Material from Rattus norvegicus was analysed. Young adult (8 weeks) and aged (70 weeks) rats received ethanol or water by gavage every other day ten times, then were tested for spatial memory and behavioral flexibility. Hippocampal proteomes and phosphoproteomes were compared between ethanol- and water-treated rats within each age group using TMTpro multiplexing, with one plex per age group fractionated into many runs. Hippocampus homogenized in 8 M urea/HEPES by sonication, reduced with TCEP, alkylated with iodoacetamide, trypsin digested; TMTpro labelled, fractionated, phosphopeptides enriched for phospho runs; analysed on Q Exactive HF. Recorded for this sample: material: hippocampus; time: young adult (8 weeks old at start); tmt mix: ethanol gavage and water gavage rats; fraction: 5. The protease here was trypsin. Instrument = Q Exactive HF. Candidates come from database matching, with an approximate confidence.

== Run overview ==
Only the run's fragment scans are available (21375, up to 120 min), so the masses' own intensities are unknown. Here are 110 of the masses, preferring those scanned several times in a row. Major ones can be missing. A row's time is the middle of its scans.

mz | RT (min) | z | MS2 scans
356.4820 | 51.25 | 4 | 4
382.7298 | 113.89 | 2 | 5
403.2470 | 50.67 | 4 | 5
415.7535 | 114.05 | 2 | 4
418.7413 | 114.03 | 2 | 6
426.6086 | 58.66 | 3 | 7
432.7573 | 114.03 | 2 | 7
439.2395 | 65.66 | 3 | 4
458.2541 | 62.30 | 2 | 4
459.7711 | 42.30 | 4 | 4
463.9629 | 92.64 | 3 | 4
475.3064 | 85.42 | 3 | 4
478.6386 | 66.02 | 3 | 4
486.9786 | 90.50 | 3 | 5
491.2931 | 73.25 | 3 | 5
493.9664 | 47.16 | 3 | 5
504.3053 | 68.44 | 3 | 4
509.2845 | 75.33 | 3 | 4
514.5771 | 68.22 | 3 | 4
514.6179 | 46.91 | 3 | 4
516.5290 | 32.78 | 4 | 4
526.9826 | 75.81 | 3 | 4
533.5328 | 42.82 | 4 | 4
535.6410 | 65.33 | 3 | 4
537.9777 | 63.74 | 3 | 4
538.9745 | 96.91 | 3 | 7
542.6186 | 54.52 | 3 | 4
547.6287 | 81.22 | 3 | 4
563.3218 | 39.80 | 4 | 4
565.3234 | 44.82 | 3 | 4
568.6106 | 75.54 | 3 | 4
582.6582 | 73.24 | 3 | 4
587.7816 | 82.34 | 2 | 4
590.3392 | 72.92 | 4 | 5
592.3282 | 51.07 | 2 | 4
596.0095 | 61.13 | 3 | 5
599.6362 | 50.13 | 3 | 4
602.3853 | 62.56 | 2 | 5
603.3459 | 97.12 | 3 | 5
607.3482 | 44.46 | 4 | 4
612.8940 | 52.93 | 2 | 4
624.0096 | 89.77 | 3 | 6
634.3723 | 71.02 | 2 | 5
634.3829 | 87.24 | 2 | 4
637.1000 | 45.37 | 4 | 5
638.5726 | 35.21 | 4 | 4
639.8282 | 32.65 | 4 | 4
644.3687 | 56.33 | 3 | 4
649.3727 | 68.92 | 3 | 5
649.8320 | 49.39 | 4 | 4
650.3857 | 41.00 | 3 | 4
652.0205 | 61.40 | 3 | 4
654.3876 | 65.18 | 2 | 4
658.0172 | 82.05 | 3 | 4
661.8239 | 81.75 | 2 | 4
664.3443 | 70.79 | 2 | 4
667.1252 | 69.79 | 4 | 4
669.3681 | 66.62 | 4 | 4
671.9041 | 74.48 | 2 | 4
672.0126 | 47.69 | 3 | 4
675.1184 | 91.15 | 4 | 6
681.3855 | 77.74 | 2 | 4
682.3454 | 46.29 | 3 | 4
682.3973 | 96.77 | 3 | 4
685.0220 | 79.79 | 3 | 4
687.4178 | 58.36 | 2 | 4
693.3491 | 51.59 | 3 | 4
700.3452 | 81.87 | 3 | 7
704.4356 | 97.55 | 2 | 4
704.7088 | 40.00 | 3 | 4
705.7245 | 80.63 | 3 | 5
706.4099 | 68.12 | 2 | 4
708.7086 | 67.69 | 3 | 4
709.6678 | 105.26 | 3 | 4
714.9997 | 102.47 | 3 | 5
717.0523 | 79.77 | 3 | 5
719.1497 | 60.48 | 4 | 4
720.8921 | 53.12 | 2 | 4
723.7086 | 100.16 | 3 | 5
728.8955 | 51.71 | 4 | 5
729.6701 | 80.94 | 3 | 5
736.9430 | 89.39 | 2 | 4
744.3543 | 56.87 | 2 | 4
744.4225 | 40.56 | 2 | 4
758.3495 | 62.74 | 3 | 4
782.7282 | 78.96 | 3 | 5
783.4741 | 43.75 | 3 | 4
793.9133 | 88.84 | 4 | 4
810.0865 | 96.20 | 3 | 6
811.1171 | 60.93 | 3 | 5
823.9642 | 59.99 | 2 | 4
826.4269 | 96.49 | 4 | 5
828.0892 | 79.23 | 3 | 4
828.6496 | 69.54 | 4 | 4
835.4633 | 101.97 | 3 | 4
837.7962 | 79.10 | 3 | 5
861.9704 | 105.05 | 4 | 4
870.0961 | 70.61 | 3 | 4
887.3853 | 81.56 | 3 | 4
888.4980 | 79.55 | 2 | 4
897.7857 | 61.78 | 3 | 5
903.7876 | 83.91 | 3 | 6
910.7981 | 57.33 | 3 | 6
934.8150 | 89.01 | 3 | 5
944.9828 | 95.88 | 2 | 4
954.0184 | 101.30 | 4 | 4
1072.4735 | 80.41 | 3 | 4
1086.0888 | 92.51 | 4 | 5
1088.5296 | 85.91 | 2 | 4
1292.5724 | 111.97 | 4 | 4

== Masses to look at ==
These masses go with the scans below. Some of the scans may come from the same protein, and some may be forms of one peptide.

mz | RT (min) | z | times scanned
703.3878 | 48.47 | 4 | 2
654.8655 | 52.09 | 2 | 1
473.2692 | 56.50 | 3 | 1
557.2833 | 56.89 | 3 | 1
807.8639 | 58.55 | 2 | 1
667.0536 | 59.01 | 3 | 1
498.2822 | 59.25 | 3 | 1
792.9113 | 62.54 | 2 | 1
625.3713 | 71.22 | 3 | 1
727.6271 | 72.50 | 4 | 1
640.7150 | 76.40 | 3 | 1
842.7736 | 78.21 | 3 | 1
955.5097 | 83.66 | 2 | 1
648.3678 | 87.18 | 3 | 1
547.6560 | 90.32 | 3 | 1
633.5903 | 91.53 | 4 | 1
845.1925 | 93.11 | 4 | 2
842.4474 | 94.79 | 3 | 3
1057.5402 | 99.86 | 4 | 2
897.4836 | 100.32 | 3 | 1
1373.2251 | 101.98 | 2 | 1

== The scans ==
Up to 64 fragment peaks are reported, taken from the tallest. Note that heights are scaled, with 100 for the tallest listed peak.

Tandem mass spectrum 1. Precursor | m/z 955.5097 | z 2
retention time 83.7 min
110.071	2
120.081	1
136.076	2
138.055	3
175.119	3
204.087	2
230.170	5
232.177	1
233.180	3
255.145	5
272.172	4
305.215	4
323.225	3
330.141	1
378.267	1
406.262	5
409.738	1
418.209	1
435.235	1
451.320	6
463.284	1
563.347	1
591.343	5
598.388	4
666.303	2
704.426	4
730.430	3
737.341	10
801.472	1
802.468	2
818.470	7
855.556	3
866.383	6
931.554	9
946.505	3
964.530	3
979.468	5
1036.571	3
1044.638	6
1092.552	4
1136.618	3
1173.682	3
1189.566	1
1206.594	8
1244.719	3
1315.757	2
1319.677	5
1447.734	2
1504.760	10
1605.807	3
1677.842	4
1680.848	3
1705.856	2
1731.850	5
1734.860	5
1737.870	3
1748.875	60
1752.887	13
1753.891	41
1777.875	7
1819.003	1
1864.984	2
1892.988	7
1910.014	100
Call: [TMTpro]-TGQLNLIEAAC[Carbamidomethyl]YPR 99%
From: HECT domain E3 ubiquitin protein ligase 4 (Hectd4, A0A8I5ZZM0)
Matched peaks: 136.076: imm Y; 175.119: y1; 255.145: y2-NH3; 272.172: y2; 305.215: tag ion; 378.267: a1; 406.262: b1; 418.209: y3-NH3; 435.235: y3; 463.284: b2; 563.347: a3; 591.343: b3; 666.303: y5; 704.426: b4; 737.341: y6; 818.470: b5; 866.383: y7; 931.554: b6; 946.505: p-H2O^2; 979.468: y8; 1044.638: b7; 1092.552: y9; 1173.682: b8; 1189.566: y10-NH3; 1206.594: y10; 1244.719: b9; 1315.757: b10; 1319.677: y11; 1447.734: y12; 1504.760: y13; 1910.014: p

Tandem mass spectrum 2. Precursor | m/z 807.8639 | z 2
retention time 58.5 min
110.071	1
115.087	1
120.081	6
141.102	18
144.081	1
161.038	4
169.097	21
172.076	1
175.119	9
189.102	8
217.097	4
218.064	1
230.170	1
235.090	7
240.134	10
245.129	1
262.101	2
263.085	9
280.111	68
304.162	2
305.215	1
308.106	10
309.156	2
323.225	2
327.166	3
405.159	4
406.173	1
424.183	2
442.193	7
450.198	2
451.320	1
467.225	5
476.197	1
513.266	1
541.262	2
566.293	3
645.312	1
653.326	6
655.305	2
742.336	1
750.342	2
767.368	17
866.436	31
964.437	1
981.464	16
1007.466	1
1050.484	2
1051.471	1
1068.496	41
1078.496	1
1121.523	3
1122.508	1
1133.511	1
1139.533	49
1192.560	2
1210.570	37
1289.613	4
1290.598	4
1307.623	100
Call: C[Carbamidomethyl]FPAASDVNSVYER 99%
From: SH3 and multiple ankyrin repeat domains protein 2 (Shank2, Q9QX74)
Matched peaks: 120.081: imm F; 141.102: internal PA-CO; 169.097: internal PA; 175.119: y1; 240.134: internal PAA; 245.129: internal FP; 280.111: a2; 304.162: y2; 308.106: b2; 327.166: internal PAAS; 405.159: b3; 442.193: internal PAASD; 450.198: y3-NH3; 467.225: y3; 476.197: b4; 541.262: internal PAASDV; 566.293: y4; 645.312: y12-H2O^2; 653.326: y5; 750.342: y6-NH3; 767.368: y6; 866.436: y7; 964.437: y8-NH3; 981.464: y8; 1050.484: y9-H2O; 1051.471: y9-NH3; 1068.496: y9; 1121.523: y10-H2O; 1122.508: y10-NH3; 1139.533: y10; 1192.560: y11-H2O; 1210.570: y11; 1289.613: y12-H2O; 1290.598: y12-NH3; 1307.623: y12

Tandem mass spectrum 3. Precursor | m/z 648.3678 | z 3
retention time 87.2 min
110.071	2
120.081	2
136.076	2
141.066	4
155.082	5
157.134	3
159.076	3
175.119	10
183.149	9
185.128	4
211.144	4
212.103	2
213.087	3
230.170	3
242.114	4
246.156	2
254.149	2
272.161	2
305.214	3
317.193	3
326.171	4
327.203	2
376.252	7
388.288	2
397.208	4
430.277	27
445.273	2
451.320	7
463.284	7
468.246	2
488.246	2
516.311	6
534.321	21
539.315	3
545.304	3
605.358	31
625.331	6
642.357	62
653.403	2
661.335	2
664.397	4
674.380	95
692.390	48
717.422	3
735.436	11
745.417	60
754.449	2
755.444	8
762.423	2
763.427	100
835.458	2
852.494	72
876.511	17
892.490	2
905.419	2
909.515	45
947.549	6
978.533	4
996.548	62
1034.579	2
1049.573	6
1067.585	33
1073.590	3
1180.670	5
Call: [TMTpro]-ASAASALASGPLPDLAAR 99%
From: UDP-N-acetylhexosamine pyrophosphorylase-like protein 1 (Uap1l1, B5DEH4)
Matched peaks: 141.066: internal SA-H2O; 155.082: internal GP; 157.134: internal AL-CO; 159.076: internal SA; 175.119: y1; 183.149: internal PL-CO; 185.128: internal AL; 211.144: internal PL; 213.087: internal PD; 242.114: internal SGP; 246.156: y2; 254.149: internal SAL-H2O; 272.161: internal SAL; 305.214: tag ion; 317.193: y3; 326.171: internal LPD; 376.252: b1; 397.208: internal PDLA; 430.277: y4; 445.273: b2-H2O; 463.284: b2; 468.246: internal PDLAA; 516.311: b3-H2O; 534.321: b3; 545.304: y5; 605.358: b4; 625.331: y6-NH3; 642.357: y6; 664.397: a5; 674.380: b5-H2O; 692.390: b5; 735.436: a6; 745.417: b6-H2O; 755.444: y7; 763.427: b6; 852.494: y8; 876.511: b7; 892.490: y9-NH3; 909.515: y9; 947.549: b8; 978.533: y10-H2O; 996.548: y10; 1034.579: b9; 1049.573: y11-H2O; 1067.585: y11; 1073.590: b10-H2O; 1180.670: y12

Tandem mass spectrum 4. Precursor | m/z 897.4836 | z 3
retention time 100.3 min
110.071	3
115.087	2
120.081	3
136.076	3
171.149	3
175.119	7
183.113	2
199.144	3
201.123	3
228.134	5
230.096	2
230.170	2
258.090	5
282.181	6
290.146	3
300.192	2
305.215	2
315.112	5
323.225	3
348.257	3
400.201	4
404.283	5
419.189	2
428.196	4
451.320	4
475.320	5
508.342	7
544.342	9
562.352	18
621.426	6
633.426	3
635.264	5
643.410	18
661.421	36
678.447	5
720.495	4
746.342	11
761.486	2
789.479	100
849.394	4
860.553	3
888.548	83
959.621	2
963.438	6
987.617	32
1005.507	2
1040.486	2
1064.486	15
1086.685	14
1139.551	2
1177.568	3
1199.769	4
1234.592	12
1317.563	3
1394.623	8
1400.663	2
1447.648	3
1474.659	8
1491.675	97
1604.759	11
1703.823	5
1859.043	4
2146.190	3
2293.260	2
Call: [TMTpro]-VASVQVVVIPC[Carbamidomethyl]GITNTLSEEDR 99%
From: Bifunctional glutamate/proline--tRNA ligase (Eprs1, A0A8I6GJ92)
Matched peaks: 171.149: internal VV-CO; 175.119: y1; 183.113: internal LS-H2O; 199.144: internal VV; 201.123: internal LS; 228.134: internal VQ; 230.096: internal PC[Carbamidomethyl]-CO; 258.090: internal PC[Carbamidomethyl]; 290.146: y2; 305.215: tag ion; 315.112: internal PC[Carbamidomethyl]G; 404.283: b1; 419.189: y3; 428.196: internal IPC[Carbamidomethyl]G; 475.320: b2; 544.342: b3-H2O; 562.352: b3; 633.426: a4; 635.264: y5; 643.410: b4-H2O; 661.421: b4; 746.342: y13^2; 761.486: a5; 789.479: b5; 849.394: y7; 860.553: a6; 888.548: b6; 959.621: a7; 963.438: y8; 987.617: b7; 1064.486: y9; 1086.685: b8; 1177.568: y10; 1199.769: b9; 1234.592: y11; 1394.623: y12; 1474.659: y13-NH3; 1491.675: y13; 1604.759: y14; 1703.823: y15

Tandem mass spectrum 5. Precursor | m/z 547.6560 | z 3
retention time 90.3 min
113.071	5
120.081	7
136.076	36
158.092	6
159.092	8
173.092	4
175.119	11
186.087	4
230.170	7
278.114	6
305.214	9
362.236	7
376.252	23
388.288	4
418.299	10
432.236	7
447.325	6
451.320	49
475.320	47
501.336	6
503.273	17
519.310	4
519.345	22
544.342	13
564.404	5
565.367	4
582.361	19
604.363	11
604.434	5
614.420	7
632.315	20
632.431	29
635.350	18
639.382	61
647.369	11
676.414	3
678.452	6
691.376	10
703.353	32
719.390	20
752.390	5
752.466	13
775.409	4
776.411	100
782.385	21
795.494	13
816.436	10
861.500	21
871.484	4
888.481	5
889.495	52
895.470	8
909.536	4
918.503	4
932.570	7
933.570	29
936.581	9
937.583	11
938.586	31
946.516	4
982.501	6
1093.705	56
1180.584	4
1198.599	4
Call: [TMTpro]-GLEDGLLGMK[TMTpro] 99%
From: peptidylprolyl isomerase (Fkbp15, A0A8I6A7U0)
Matched peaks: 305.214: tag ion; 362.236: b1; 447.325: a2; 451.320: y1; 475.320: b2; 582.361: y2; 604.363: b3; 639.382: y3; 719.390: b4; 752.466: y4; 776.411: b5; 861.500: a6; 871.484: b6-H2O; 889.495: b6

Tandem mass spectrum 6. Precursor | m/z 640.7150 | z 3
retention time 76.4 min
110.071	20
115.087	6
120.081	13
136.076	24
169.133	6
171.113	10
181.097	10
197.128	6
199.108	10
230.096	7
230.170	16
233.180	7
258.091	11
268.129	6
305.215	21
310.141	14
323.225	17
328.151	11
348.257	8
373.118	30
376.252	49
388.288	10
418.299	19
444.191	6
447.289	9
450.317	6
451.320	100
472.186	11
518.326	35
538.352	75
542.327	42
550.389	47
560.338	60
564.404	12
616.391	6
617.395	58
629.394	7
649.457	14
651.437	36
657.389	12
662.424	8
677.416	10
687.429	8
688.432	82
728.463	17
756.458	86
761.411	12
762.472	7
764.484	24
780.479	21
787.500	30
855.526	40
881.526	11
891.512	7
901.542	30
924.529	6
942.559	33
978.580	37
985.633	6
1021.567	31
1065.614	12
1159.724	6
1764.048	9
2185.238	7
Call: [TMTpro]-APSPVVSPTELSK[TMTpro] 99%
From: SH3 and multiple ankyrin repeat domains protein 2 (Shank2, Q9QX74)
Matched peaks: 169.133: internal PV-CO; 171.113: internal PT-CO; 181.097: internal PT-H2O; 197.128: internal PV; 199.108: internal PT; 305.215: tag ion; 310.141: internal PTE-H2O; 328.151: internal PTE; 348.257: a1; 376.252: b1; 451.320: y1; 538.352: y2; 542.327: b3-H2O; 560.338: b3; 629.394: a4; 651.437: y3; 657.389: b4; 728.463: a5; 756.458: b5; 762.472: y4-H2O; 780.479: y4; 855.526: b6; 881.526: y5; 942.559: b7; 978.580: y6; 1065.614: y7

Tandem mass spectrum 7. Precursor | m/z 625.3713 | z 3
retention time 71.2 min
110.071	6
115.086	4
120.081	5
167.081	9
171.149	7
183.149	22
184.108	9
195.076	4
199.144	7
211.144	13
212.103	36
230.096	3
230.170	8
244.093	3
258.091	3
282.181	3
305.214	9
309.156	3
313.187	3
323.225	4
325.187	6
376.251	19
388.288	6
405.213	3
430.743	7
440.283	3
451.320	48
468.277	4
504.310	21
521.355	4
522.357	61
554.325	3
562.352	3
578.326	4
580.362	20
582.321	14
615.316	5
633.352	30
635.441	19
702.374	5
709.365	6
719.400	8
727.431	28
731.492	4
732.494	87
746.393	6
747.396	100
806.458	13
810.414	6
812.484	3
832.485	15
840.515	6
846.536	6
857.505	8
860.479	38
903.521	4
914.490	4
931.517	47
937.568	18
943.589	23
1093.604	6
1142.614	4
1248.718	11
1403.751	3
Call: [TMTpro]-AQENIAPNPLAK[TMTpro] 99%
From: Protein OSCP1 (Oscp1, Q4QQS3)
Matched peaks: 183.149: internal PL-CO; 184.108: internal PN-CO; 211.144: internal PL; 212.103: internal PN; 244.093: internal EN; 282.181: internal IAP; 305.214: tag ion; 309.156: internal PNP; 325.187: internal NPL; 376.251: b1; 451.320: y1; 504.310: b2; 522.357: y2; 633.352: b3; 635.441: y3; 719.400: a4; 732.494: y4; 747.396: b4; 832.485: a5; 846.536: y5; 860.479: b5; 903.521: a6; 914.490: b6-NH3; 931.517: b6; 943.589: y6; 1142.614: b8

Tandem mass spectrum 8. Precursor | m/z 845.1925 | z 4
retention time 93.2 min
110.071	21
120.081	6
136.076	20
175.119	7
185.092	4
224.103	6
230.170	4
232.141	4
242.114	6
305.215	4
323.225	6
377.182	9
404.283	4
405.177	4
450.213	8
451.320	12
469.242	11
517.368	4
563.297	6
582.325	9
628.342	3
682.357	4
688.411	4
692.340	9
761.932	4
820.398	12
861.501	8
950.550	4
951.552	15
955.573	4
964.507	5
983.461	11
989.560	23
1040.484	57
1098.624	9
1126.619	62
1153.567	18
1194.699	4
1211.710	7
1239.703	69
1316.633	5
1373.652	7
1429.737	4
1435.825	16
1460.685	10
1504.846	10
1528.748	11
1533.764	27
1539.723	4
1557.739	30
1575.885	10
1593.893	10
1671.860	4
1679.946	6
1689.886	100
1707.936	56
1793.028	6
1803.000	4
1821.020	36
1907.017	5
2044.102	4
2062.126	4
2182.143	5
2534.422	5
Call: [TMTpro]-VLTNEQHIPVSANLPSGYLGYQELSMGR 99%
From: Dedicator of cytokinesis 9 (Dock9, F1LSM8)
Matched peaks: 110.071: imm H; 136.076: imm Y; 175.119: y1; 185.092: internal PS; 224.103: internal PSG-H2O; 232.141: y2; 242.114: internal PSG; 305.215: tag ion; 404.283: b1; 405.177: internal PSGY; 450.213: y4; 469.242: internal PVSAN; 517.368: b2; 563.297: y5; 582.325: internal PVSANL; 692.340: y6; 761.932: b11^2; 820.398: y7; 861.501: b5; 983.461: y8; 989.560: b6; 1040.484: y9; 1098.624: a7; 1126.619: b7; 1153.567: y10; 1211.710: a8; 1239.703: b8; 1316.633: y11; 1373.652: y12; 1435.825: b10; 1460.685: y13; 1504.846: b11-H2O; 1539.723: y14-H2O; 1557.739: y14; 1575.885: b12-H2O; 1593.893: b12; 1679.946: a13; 1707.936: b13; 1793.028: a14; 1803.000: b14-H2O; 1821.020: b14; 2044.102: b17-H2O; 2062.126: b17

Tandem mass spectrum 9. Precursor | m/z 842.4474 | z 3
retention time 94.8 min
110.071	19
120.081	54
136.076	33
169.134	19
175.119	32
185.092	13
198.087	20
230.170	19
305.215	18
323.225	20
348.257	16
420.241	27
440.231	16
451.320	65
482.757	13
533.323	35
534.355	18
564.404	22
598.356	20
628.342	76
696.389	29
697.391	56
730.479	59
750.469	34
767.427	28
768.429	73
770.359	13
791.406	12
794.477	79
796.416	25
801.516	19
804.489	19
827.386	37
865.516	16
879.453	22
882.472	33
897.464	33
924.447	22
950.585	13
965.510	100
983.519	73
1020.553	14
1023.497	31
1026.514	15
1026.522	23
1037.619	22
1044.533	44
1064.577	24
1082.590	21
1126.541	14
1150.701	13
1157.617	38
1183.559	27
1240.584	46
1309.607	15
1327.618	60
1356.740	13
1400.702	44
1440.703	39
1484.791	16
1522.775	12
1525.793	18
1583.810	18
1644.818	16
Call: [TMTpro]-AGFSETFLNEM[Oxidation]IAPVM[Oxidation]K[TMTpro] 99%
From: Prenylcysteine oxidase 1 (Pcyox1, Q99ML5)
Matched peaks: 120.081: imm F; 305.215: tag ion; 348.257: a1; 451.320: y1; 534.355: y2-CH4SO; 598.356: y2; 730.479: y4-CH4SO; 794.477: y4; 796.416: b5; 801.516: y5-CH4SO; 865.516: y5; 879.453: b6-H2O; 897.464: b6; 1026.522: b7-H2O; 1044.533: b7; 1157.617: b8; 1400.702: b10

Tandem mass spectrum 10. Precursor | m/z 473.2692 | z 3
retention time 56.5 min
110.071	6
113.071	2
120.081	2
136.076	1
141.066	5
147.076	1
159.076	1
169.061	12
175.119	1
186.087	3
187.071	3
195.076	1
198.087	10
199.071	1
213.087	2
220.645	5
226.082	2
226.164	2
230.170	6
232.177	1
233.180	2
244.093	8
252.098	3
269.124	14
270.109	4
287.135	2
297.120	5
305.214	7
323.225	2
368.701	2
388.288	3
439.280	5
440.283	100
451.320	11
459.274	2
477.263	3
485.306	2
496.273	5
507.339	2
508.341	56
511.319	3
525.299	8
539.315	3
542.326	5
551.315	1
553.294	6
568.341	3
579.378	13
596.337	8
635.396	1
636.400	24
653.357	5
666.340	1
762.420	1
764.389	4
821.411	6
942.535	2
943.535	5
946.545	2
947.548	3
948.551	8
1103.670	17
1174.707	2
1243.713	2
Call: [TMTpro]-EGGAYGAGK[TMTpro] 55%
From: Synaptogyrin-1 (Syngr1, Q62876), if the peptide is right
Matched peaks: 136.076: imm Y; 186.087: internal GGA; 226.164: y1^2; 305.214: tag ion; 451.320: y1; 508.341: y2; 579.378: y3; 636.400: y4; 764.389: b5-H2O; 821.411: b6-H2O

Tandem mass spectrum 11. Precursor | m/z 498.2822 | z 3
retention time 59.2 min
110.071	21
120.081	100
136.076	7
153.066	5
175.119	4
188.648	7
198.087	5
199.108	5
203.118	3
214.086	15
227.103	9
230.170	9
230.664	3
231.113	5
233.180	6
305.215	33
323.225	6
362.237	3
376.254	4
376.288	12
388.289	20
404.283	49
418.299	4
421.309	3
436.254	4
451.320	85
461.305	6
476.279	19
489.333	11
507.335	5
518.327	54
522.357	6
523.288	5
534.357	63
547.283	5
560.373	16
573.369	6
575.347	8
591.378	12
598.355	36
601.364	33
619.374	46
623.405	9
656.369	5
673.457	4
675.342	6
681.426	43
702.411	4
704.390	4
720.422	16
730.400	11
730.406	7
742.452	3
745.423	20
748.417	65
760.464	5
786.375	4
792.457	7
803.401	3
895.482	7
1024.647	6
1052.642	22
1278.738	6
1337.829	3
Call: [TMTpro]-VNTEFM[Oxidation]K[TMTpro] 99%
From: Tripeptidyl-peptidase 1 (Tpp1, Q9EQV6)
Matched peaks: 120.081: imm F; 305.215: tag ion; 376.288: a1; 404.283: b1; 451.320: y1; 518.327: b2; 534.357: y2-CH4SO; 591.378: a3; 598.355: y2; 601.364: b3-H2O; 619.374: b3; 681.426: y3-CH4SO; 720.422: a4; 730.406: b4-H2O; 745.423: y3; 748.417: b4; 895.482: b5

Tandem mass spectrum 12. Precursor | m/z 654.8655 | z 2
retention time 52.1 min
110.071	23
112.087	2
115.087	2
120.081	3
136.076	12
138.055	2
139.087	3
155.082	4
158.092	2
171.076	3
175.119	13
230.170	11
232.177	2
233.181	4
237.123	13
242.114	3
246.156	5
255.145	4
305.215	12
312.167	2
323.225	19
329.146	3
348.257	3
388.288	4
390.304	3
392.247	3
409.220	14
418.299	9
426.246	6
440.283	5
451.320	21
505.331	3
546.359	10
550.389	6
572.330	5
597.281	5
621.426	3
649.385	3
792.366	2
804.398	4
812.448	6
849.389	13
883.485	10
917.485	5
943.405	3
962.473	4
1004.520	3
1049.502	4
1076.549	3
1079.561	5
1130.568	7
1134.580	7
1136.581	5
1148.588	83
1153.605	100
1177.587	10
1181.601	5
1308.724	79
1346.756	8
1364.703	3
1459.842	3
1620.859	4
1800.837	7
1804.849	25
Call: [TMTpro]-SLGSYAPGPR 90%
From: SH3 and multiple ankyrin repeat domains protein 2 (Shank2, Q9QX74)
Matched peaks: 112.087: imm R-NH3; 136.076: imm Y; 158.092: y1-NH3; 175.119: y1; 255.145: y2-NH3; 305.215: tag ion; 312.167: y3-NH3; 392.247: b1; 409.220: y4-NH3; 426.246: y4; 505.331: b2; 649.385: b4; 804.398: y8; 812.448: b5; 883.485: b6; 917.485: y9; 1308.724: p

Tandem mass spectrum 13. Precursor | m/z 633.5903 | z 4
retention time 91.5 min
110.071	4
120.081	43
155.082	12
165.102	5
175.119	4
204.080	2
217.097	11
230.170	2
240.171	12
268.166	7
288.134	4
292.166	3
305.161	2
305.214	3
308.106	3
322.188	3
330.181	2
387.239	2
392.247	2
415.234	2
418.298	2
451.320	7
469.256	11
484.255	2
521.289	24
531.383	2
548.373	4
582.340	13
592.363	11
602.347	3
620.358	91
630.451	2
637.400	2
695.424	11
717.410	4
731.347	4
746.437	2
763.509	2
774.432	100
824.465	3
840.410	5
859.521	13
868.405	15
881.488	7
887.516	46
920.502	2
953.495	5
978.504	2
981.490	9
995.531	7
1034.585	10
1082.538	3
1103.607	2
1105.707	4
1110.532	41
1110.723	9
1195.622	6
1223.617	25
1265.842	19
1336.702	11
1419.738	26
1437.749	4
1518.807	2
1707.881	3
Call: [TMTpro]-C[Carbamidomethyl]HEHIEILTVNGELLFFR 99%
From: Malignant T-cell-amplified sequence 1 (Mcts1, Q4G009)
Matched peaks: 110.071: imm H; 120.081: imm F; 175.119: y1; 305.161: y2-NH3; 305.214: tag ion; 322.188: y2; 469.256: y3; 582.340: y4; 695.424: y5; 731.347: b3; 824.465: y6; 840.410: a4; 868.405: b4; 881.488: y7; 953.495: a5; 978.504: y8-NH3; 981.490: b5; 995.531: y8; 1082.538: a6; 1110.532: b6; 1195.622: a7; 1223.617: b7; 1336.702: b8; 1419.738: b9-H2O; 1437.749: b9; 1518.807: b10-H2O; 1707.881: b12

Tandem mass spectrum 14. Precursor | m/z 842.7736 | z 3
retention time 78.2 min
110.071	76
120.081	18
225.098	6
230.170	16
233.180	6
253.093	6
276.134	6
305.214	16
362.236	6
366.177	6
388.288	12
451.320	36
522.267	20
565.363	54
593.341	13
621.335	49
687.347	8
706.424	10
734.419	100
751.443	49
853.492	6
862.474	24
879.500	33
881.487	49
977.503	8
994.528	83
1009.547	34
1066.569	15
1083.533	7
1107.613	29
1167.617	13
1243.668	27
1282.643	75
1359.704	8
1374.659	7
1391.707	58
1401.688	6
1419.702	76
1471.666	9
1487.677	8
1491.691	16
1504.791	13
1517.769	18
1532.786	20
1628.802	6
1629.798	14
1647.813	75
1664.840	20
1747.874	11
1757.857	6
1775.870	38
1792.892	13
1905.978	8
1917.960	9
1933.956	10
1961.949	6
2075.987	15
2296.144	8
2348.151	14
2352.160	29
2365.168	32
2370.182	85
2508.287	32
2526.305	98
Call: [TMTpro]-GC[Carbamidomethyl]VIFQGTDHIDQWNK[TMTpro] 99%
From: Mitogen-activated protein kinase 9 (Mapk9, P49186)
Matched peaks: 110.071: imm H; 120.081: imm F; 225.098: internal DH-CO; 253.093: internal DH; 276.134: internal FQ; 305.214: tag ion; 362.236: b1; 366.177: internal DHI; 451.320: y1; 522.267: b2; 565.363: y2; 593.341: a3; 621.335: b3; 706.424: a4; 734.419: b4; 751.443: y3; 853.492: a5; 862.474: y4-NH3; 879.500: y4; 881.487: b5; 977.503: y5-NH3; 994.528: y5; 1009.547: b6; 1066.569: b7; 1107.613: y6; 1167.617: b8; 1282.643: b9; 1359.704: y8; 1391.707: a10; 1401.688: b10-H2O; 1419.702: b10; 1504.791: a11; 1517.769: y10; 1532.786: b11; 1628.802: y11-NH3; 1629.798: b12-H2O; 1647.813: b12; 1747.874: a13; 1757.857: b13-H2O; 1775.870: b13; 1792.892: y12; 1905.978: y13; 1933.956: a14; 1961.949: b14; 2075.987: b15; 2526.305: p

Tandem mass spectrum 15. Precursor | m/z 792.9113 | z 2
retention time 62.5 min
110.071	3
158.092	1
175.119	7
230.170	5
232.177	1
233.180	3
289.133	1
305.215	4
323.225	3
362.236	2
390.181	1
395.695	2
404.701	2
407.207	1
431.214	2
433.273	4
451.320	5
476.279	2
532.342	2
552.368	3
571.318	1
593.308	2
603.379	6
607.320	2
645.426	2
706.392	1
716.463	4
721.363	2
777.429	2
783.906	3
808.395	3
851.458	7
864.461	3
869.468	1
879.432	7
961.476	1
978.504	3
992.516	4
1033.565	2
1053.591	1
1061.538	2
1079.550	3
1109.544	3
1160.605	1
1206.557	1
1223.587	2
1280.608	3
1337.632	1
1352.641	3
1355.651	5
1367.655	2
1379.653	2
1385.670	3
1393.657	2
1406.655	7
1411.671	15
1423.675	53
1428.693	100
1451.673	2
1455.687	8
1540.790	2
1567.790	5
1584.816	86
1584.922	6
Call: [TMTpro]-GNMNSAISVTMR 90%
From: Dedicator of cytokinesis 9 (Dock9, F1LSM8)
Matched peaks: 158.092: y1-NH3; 175.119: y1; 289.133: y2-NH3; 305.215: tag ion; 362.236: b1; 390.181: y3-NH3; 407.207: y3; 476.279: b2; 593.308: y5; 607.320: b3; 706.392: y6; 721.363: b4; 777.429: y7; 783.906: p-H2O^2; 808.395: b5; 864.461: y8; 879.432: b6; 961.476: y9-NH3; 978.504: y9; 992.516: b7; 1061.538: b8-H2O; 1079.550: b8; 1109.544: y10; 1160.605: b9-H2O; 1206.557: y11-NH3; 1223.587: y11; 1584.816: p

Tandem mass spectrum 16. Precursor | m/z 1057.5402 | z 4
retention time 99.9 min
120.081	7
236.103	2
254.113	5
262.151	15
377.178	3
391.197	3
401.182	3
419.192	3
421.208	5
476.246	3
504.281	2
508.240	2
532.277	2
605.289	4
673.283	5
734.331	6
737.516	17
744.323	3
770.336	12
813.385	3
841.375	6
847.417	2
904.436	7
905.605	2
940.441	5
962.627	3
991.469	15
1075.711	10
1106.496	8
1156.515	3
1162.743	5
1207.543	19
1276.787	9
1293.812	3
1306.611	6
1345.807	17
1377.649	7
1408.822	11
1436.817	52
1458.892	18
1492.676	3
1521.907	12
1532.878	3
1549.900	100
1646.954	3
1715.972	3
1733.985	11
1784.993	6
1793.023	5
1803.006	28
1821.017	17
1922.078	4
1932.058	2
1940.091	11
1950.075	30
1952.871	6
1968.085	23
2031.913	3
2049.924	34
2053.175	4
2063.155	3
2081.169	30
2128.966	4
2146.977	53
Call: [TMTpro]-K[TMTpro]PAGISNC[Carbamidomethyl]LPSSFLPPPESFDAVTDSGIEEVDSR 99%
From: SH3 and multiple ankyrin repeat domains protein 2 (Shank2, Q9QX74)
Matched peaks: 120.081: imm F; 262.151: y2; 377.178: y3; 419.192: internal PSSF; 421.208: internal PPPE; 476.246: y4; 508.240: internal PPPES; 532.277: internal PSSFL; 605.289: y5; 673.283: internal PPESFD; 734.331: y6; 737.516: b1; 847.417: y7; 904.436: y8; 905.605: b3; 962.627: b4; 991.469: y9; 1075.711: b5; 1106.496: y10; 1162.743: b6; 1207.543: y11; 1276.787: b7; 1306.611: y12; 1377.649: y13; 1408.822: a8; 1436.817: b8; 1492.676: y14; 1521.907: a9; 1532.878: b9-NH3; 1549.900: b9; 1646.954: b10; 1715.972: b11-H2O; 1733.985: b11; 1793.023: a12; 1803.006: b12-H2O; 1821.017: b12; 1940.091: a13; 1950.075: b13-H2O; 1952.871: y18; 1968.085: b13; 2031.913: y19-H2O; 2049.924: y19; 2053.175: a14; 2063.155: b14-H2O; 2081.169: b14; 2128.966: y20-H2O; 2146.977: y20

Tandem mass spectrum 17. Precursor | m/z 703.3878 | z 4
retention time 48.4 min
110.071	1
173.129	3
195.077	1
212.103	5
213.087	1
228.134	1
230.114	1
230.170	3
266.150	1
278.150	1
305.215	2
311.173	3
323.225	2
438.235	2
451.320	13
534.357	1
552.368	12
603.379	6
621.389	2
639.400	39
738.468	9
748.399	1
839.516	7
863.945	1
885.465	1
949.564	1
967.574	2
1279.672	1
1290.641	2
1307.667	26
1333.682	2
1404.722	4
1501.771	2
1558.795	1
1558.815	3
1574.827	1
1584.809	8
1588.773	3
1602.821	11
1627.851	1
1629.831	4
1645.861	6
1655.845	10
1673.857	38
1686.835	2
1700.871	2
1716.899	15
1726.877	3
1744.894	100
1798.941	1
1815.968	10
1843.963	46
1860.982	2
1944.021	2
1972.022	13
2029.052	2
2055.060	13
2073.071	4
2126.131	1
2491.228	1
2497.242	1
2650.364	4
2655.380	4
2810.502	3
Call: [TMTpro]-TGQEYRPGNPPTAAVQTVSTK[TMTpro] 99%
From: Bifunctional glutamate/proline--tRNA ligase (Eprs1, A0A8I6GJ92)
Matched peaks: 212.103: internal NP; 228.134: internal VQ; 230.114: internal QT; 305.215: tag ion; 438.235: internal PPTAA; 451.320: y1; 534.357: y2-H2O; 552.368: y2; 621.389: y3-H2O; 639.400: y3; 738.468: y4; 839.516: y5; 863.945: b14-H2O^2; 949.564: y6-H2O; 967.574: y6; 1279.672: a9; 1290.641: b9-NH3; 1307.667: b9; 1404.722: b10; 1501.771: b11; 1574.827: a12; 1584.809: b12-H2O; 1602.821: b12; 1645.861: a13; 1655.845: b13-H2O; 1673.857: b13; 1716.899: a14; 1726.877: b14-H2O; 1744.894: b14; 1815.968: a15; 1843.963: b15; 1944.021: a16; 1972.022: b16; 2055.060: b17-H2O; 2073.071: b17

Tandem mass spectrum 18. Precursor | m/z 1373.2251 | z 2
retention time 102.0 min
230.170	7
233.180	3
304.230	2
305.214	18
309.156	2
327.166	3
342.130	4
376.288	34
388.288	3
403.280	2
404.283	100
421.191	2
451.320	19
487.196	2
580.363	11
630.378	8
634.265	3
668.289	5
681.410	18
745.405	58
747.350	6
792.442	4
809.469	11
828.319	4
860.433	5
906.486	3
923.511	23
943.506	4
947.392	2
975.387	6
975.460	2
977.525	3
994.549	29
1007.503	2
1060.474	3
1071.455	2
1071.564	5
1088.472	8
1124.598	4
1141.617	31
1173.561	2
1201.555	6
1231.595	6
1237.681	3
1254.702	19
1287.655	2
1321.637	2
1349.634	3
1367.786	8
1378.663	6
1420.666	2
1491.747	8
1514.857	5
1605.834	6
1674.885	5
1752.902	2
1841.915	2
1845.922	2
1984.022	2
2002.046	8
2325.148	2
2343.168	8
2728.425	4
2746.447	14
Call: [TMTpro]-VPEDPTQC[Carbamidomethyl]FLLFANQTEK[TMTpro] 99%
From: NADH-cytochrome b5 reductase 1 (Cyb5r1, Q5EB81)
Matched peaks: 305.214: tag ion; 309.156: internal PTQ-H2O; 327.166: internal PTQ; 342.130: internal PED; 376.288: a1; 404.283: b1; 421.191: internal C[Carbamidomethyl]FL; 451.320: y1; 487.196: internal PTQC[Carbamidomethyl]; 580.363: y2; 630.378: b3; 634.265: internal PTQC[Carbamidomethyl]F; 668.289: internal PEDPTQ; 681.410: y3; 745.405: b4; 747.350: internal PTQC[Carbamidomethyl]FL; 792.442: y4-NH3; 809.469: y4; 906.486: y5-NH3; 923.511: y5; 943.506: b6; 977.525: y6-NH3; 994.549: y6; 1071.564: b7; 1124.598: y7-NH3; 1141.617: y7; 1231.595: b8; 1237.681: y8-NH3; 1254.702: y8; 1367.786: y9; 1378.663: b9; 1491.747: b10; 1514.857: y10; 1674.885: y11; 1984.022: y14-NH3; 2325.148: y17-NH3

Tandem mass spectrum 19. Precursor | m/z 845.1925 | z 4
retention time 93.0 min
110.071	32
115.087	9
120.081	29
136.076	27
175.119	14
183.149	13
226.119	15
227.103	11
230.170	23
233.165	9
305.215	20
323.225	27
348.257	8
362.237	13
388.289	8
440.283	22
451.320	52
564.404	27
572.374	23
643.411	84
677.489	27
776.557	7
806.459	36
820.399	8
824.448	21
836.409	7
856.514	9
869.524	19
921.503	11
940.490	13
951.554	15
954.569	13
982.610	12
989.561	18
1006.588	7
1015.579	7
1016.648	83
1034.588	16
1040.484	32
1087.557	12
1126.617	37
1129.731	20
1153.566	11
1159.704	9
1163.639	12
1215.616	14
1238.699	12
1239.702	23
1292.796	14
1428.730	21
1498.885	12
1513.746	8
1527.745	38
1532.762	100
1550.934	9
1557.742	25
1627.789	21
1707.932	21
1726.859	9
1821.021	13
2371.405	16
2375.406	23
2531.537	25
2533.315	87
Same precursor as scan 8 and at about the same time. Shared peaks include that scan's b8, b13, b14, y1, y7, y9, y10 and y14.
Call: [TMTpro]-VLTNEQHIPVSANLPSGYLGYQELSMGR 90%
From: Dedicator of cytokinesis 9 (Dock9, F1LSM8)
Matched peaks: 110.071: imm H; 136.076: imm Y; 175.119: y1; 305.215: tag ion; 820.399: y7; 989.561: b6; 1040.484: y9; 1126.617: b7; 1153.566: y10; 1239.702: b8; 1557.742: y14; 1707.932: b13; 1821.021: b14

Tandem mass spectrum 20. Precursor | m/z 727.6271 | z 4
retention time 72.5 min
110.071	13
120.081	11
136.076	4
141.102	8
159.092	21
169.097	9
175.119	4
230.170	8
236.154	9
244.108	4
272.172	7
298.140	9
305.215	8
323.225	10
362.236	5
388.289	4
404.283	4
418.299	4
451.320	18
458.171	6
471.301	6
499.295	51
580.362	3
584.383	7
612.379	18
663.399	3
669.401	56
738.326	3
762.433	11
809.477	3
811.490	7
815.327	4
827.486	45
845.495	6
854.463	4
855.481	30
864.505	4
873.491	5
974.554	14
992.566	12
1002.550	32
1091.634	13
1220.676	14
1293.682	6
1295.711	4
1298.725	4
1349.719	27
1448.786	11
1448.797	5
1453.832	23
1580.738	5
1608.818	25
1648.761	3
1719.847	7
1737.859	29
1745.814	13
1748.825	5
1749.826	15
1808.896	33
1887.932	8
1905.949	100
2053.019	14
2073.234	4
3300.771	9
Call: [TMTpro]-GHIGWFPAEC[Carbamidomethyl]VEEVQC[Carbamidomethyl]K[TMTpro]PR 99%
From: SH3 and multiple ankyrin repeat domains protein 2 (Shank2, Q9QX74)
Matched peaks: 110.071: imm H; 120.081: imm F; 141.102: internal PA-CO; 159.092: imm W; 169.097: internal PA; 175.119: y1; 244.108: internal GW; 272.172: y2; 298.140: internal PAE; 305.215: tag ion; 362.236: b1; 458.171: internal PAEC[Carbamidomethyl]; 471.301: a2; 499.295: b2; 584.383: a3; 612.379: b3; 669.401: b4; 827.486: a5; 855.481: b5; 864.505: y4; 974.554: a6; 992.566: y5; 1002.550: b6; 1091.634: y6; 1220.676: y7; 1349.719: y8; 1448.786: y9; 1608.818: y10; 1719.847: y11-H2O; 1737.859: y11; 1808.896: y12; 1887.932: y13-H2O; 1905.949: y13; 2053.019: y14

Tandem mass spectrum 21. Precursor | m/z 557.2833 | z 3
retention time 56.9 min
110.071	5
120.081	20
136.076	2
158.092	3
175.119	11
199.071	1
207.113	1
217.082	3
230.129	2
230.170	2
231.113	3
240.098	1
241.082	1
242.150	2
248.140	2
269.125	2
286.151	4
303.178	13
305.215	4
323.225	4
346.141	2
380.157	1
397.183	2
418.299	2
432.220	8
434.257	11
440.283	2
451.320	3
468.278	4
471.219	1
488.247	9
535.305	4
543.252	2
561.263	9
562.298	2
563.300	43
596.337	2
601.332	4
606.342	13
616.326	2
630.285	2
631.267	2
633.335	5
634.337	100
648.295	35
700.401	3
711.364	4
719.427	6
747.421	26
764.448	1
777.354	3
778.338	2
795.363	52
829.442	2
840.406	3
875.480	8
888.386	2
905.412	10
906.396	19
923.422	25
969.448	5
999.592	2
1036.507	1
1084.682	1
Call: [TMTpro]-EEAIQFSEEQR 99%
From: X-ray repair cross complementing 5 (Xrcc5, A0ABK0LB79)
Matched peaks: 120.081: imm F; 158.092: y1-NH3; 175.119: y1; 199.071: internal SE-H2O; 217.082: internal SE; 242.150: internal IQ; 286.151: y2-NH3; 303.178: y2; 305.215: tag ion; 432.220: y3; 434.257: b1; 535.305: a2; 543.252: y4-H2O; 561.263: y4; 563.300: b2; 606.342: a3; 616.326: b3-H2O; 630.285: y5-H2O; 631.267: y5-NH3; 634.337: b3; 648.295: y5; 719.427: a4; 747.421: b4; 777.354: y6-H2O; 778.338: y6-NH3; 795.363: y6; 875.480: b5; 905.412: y7-H2O; 906.396: y7-NH3; 923.422: y7; 1036.507: y8

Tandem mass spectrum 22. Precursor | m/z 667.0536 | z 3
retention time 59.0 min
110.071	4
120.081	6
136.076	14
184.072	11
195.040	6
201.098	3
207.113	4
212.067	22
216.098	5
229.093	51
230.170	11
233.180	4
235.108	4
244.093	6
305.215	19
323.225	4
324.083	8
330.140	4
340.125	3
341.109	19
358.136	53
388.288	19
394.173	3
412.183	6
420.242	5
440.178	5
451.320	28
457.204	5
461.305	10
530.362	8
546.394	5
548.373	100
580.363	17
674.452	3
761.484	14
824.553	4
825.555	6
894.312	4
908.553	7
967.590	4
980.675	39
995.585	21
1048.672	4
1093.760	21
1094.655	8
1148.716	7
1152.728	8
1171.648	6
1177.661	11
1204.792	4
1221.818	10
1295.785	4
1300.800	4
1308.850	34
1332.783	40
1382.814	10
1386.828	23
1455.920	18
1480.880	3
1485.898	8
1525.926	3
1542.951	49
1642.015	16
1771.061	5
Call: NNEVSFSQIK[TMTpro]PK[TMTpro] 99%
From: protein-tyrosine-phosphatase (Ptprj, A0A0G2JXZ9)
Matched peaks: 120.081: imm F; 201.098: a2; 207.113: internal SF-CO; 212.067: b2-NH3; 216.098: internal SQ; 229.093: b2; 235.108: internal SF; 244.093: internal NE; 305.215: tag ion; 330.140: a3; 340.125: b3-H2O; 341.109: b3-NH3; 358.136: b3; 440.178: b4-NH3; 451.320: y1; 457.204: b4; 530.362: y2-H2O; 546.394: internal IK[TMTpro]; 548.373: y2; 674.452: internal QIK[TMTpro]; 761.484: internal SQIK[TMTpro]; 980.675: y3; 1093.760: y4; 1204.792: y5-NH3; 1221.818: y5; 1308.850: y6; 1455.920: y7; 1525.926: y8-NH3; 1542.951: y8; 1642.015: y9; 1771.061: y10

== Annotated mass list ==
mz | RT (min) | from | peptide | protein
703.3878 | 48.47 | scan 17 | [TMTpro]-TGQEYRPGNPPTAAVQTVSTK[TMTpro] | Eprs1
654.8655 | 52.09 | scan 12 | [TMTpro]-SLGSYAPGPR | Shank2
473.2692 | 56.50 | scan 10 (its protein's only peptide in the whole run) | [TMTpro]-EGGAYGAGK[TMTpro] (uncertain) | Syngr1, if the peptide is right (rests on one peptide)
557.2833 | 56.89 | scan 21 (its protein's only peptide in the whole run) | [TMTpro]-EEAIQFSEEQR | Xrcc5 (rests on one peptide)
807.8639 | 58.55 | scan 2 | C[Carbamidomethyl]FPAASDVNSVYER | Shank2
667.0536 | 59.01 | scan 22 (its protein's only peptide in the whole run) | NNEVSFSQIK[TMTpro]PK[TMTpro] | Ptprj (rests on one peptide)
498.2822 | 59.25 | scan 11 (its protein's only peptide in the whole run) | [TMTpro]-VNTEFM[Oxidation]K[TMTpro] | Tpp1 (rests on one peptide)
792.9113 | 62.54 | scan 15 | [TMTpro]-GNMNSAISVTMR | Dock9
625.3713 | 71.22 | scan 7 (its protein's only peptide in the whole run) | [TMTpro]-AQENIAPNPLAK[TMTpro] | Oscp1 (rests on one peptide)
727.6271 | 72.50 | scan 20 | [TMTpro]-GHIGWFPAEC[Carbamidomethyl]VEEVQC[Carbamidomethyl]K[TMTpro]PR | Shank2
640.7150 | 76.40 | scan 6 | [TMTpro]-APSPVVSPTELSK[TMTpro] | Shank2
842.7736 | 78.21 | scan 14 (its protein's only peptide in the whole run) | [TMTpro]-GC[Carbamidomethyl]VIFQGTDHIDQWNK[TMTpro] | Mapk9 (rests on one peptide)
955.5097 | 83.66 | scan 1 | [TMTpro]-TGQLNLIEAAC[Carbamidomethyl]YPR | Hectd4
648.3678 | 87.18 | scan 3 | [TMTpro]-ASAASALASGPLPDLAAR | Uap1l1
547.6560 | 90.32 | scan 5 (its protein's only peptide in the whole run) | [TMTpro]-GLEDGLLGMK[TMTpro] | Fkbp15 (rests on one peptide)
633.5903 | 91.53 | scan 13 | [TMTpro]-C[Carbamidomethyl]HEHIEILTVNGELLFFR | Mcts1
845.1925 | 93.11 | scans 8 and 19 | [TMTpro]-VLTNEQHIPVSANLPSGYLGYQELSMGR | Dock9
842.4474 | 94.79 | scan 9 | [TMTpro]-AGFSETFLNEM[Oxidation]IAPVM[Oxidation]K[TMTpro] | Pcyox1
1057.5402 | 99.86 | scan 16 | [TMTpro]-K[TMTpro]PAGISNC[Carbamidomethyl]LPSSFLPPPESFDAVTDSGIEEVDSR | Shank2
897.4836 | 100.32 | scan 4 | [TMTpro]-VASVQVVVIPC[Carbamidomethyl]GITNTLSEEDR | Eprs1
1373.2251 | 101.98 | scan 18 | [TMTpro]-VPEDPTQC[Carbamidomethyl]FLLFANQTEK[TMTpro] | Cyb5r1

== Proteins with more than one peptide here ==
- Scans 2, 6, 12, 16 and 20: 5 peptides of SH3 and multiple ankyrin repeat domains protein 2 (Shank2, Q9QX74). These scans cover residues 84-93, 192-210, 431-444, 1089-1122 and 1332-1344 of its 1474 residues.
- Scans 4 and 17: 2 peptides of Bifunctional glutamate/proline--tRNA ligase (Eprs1, A0A8I6GJ92). These scans cover residues 802-822 and 1306-1327 of its 1519 residues.
- Scans 8, 15 and 19: 2 peptides of Dedicator of cytokinesis 9 (Dock9, F1LSM8). These scans cover residues 183-194 and 765-792 of its 2116 residues.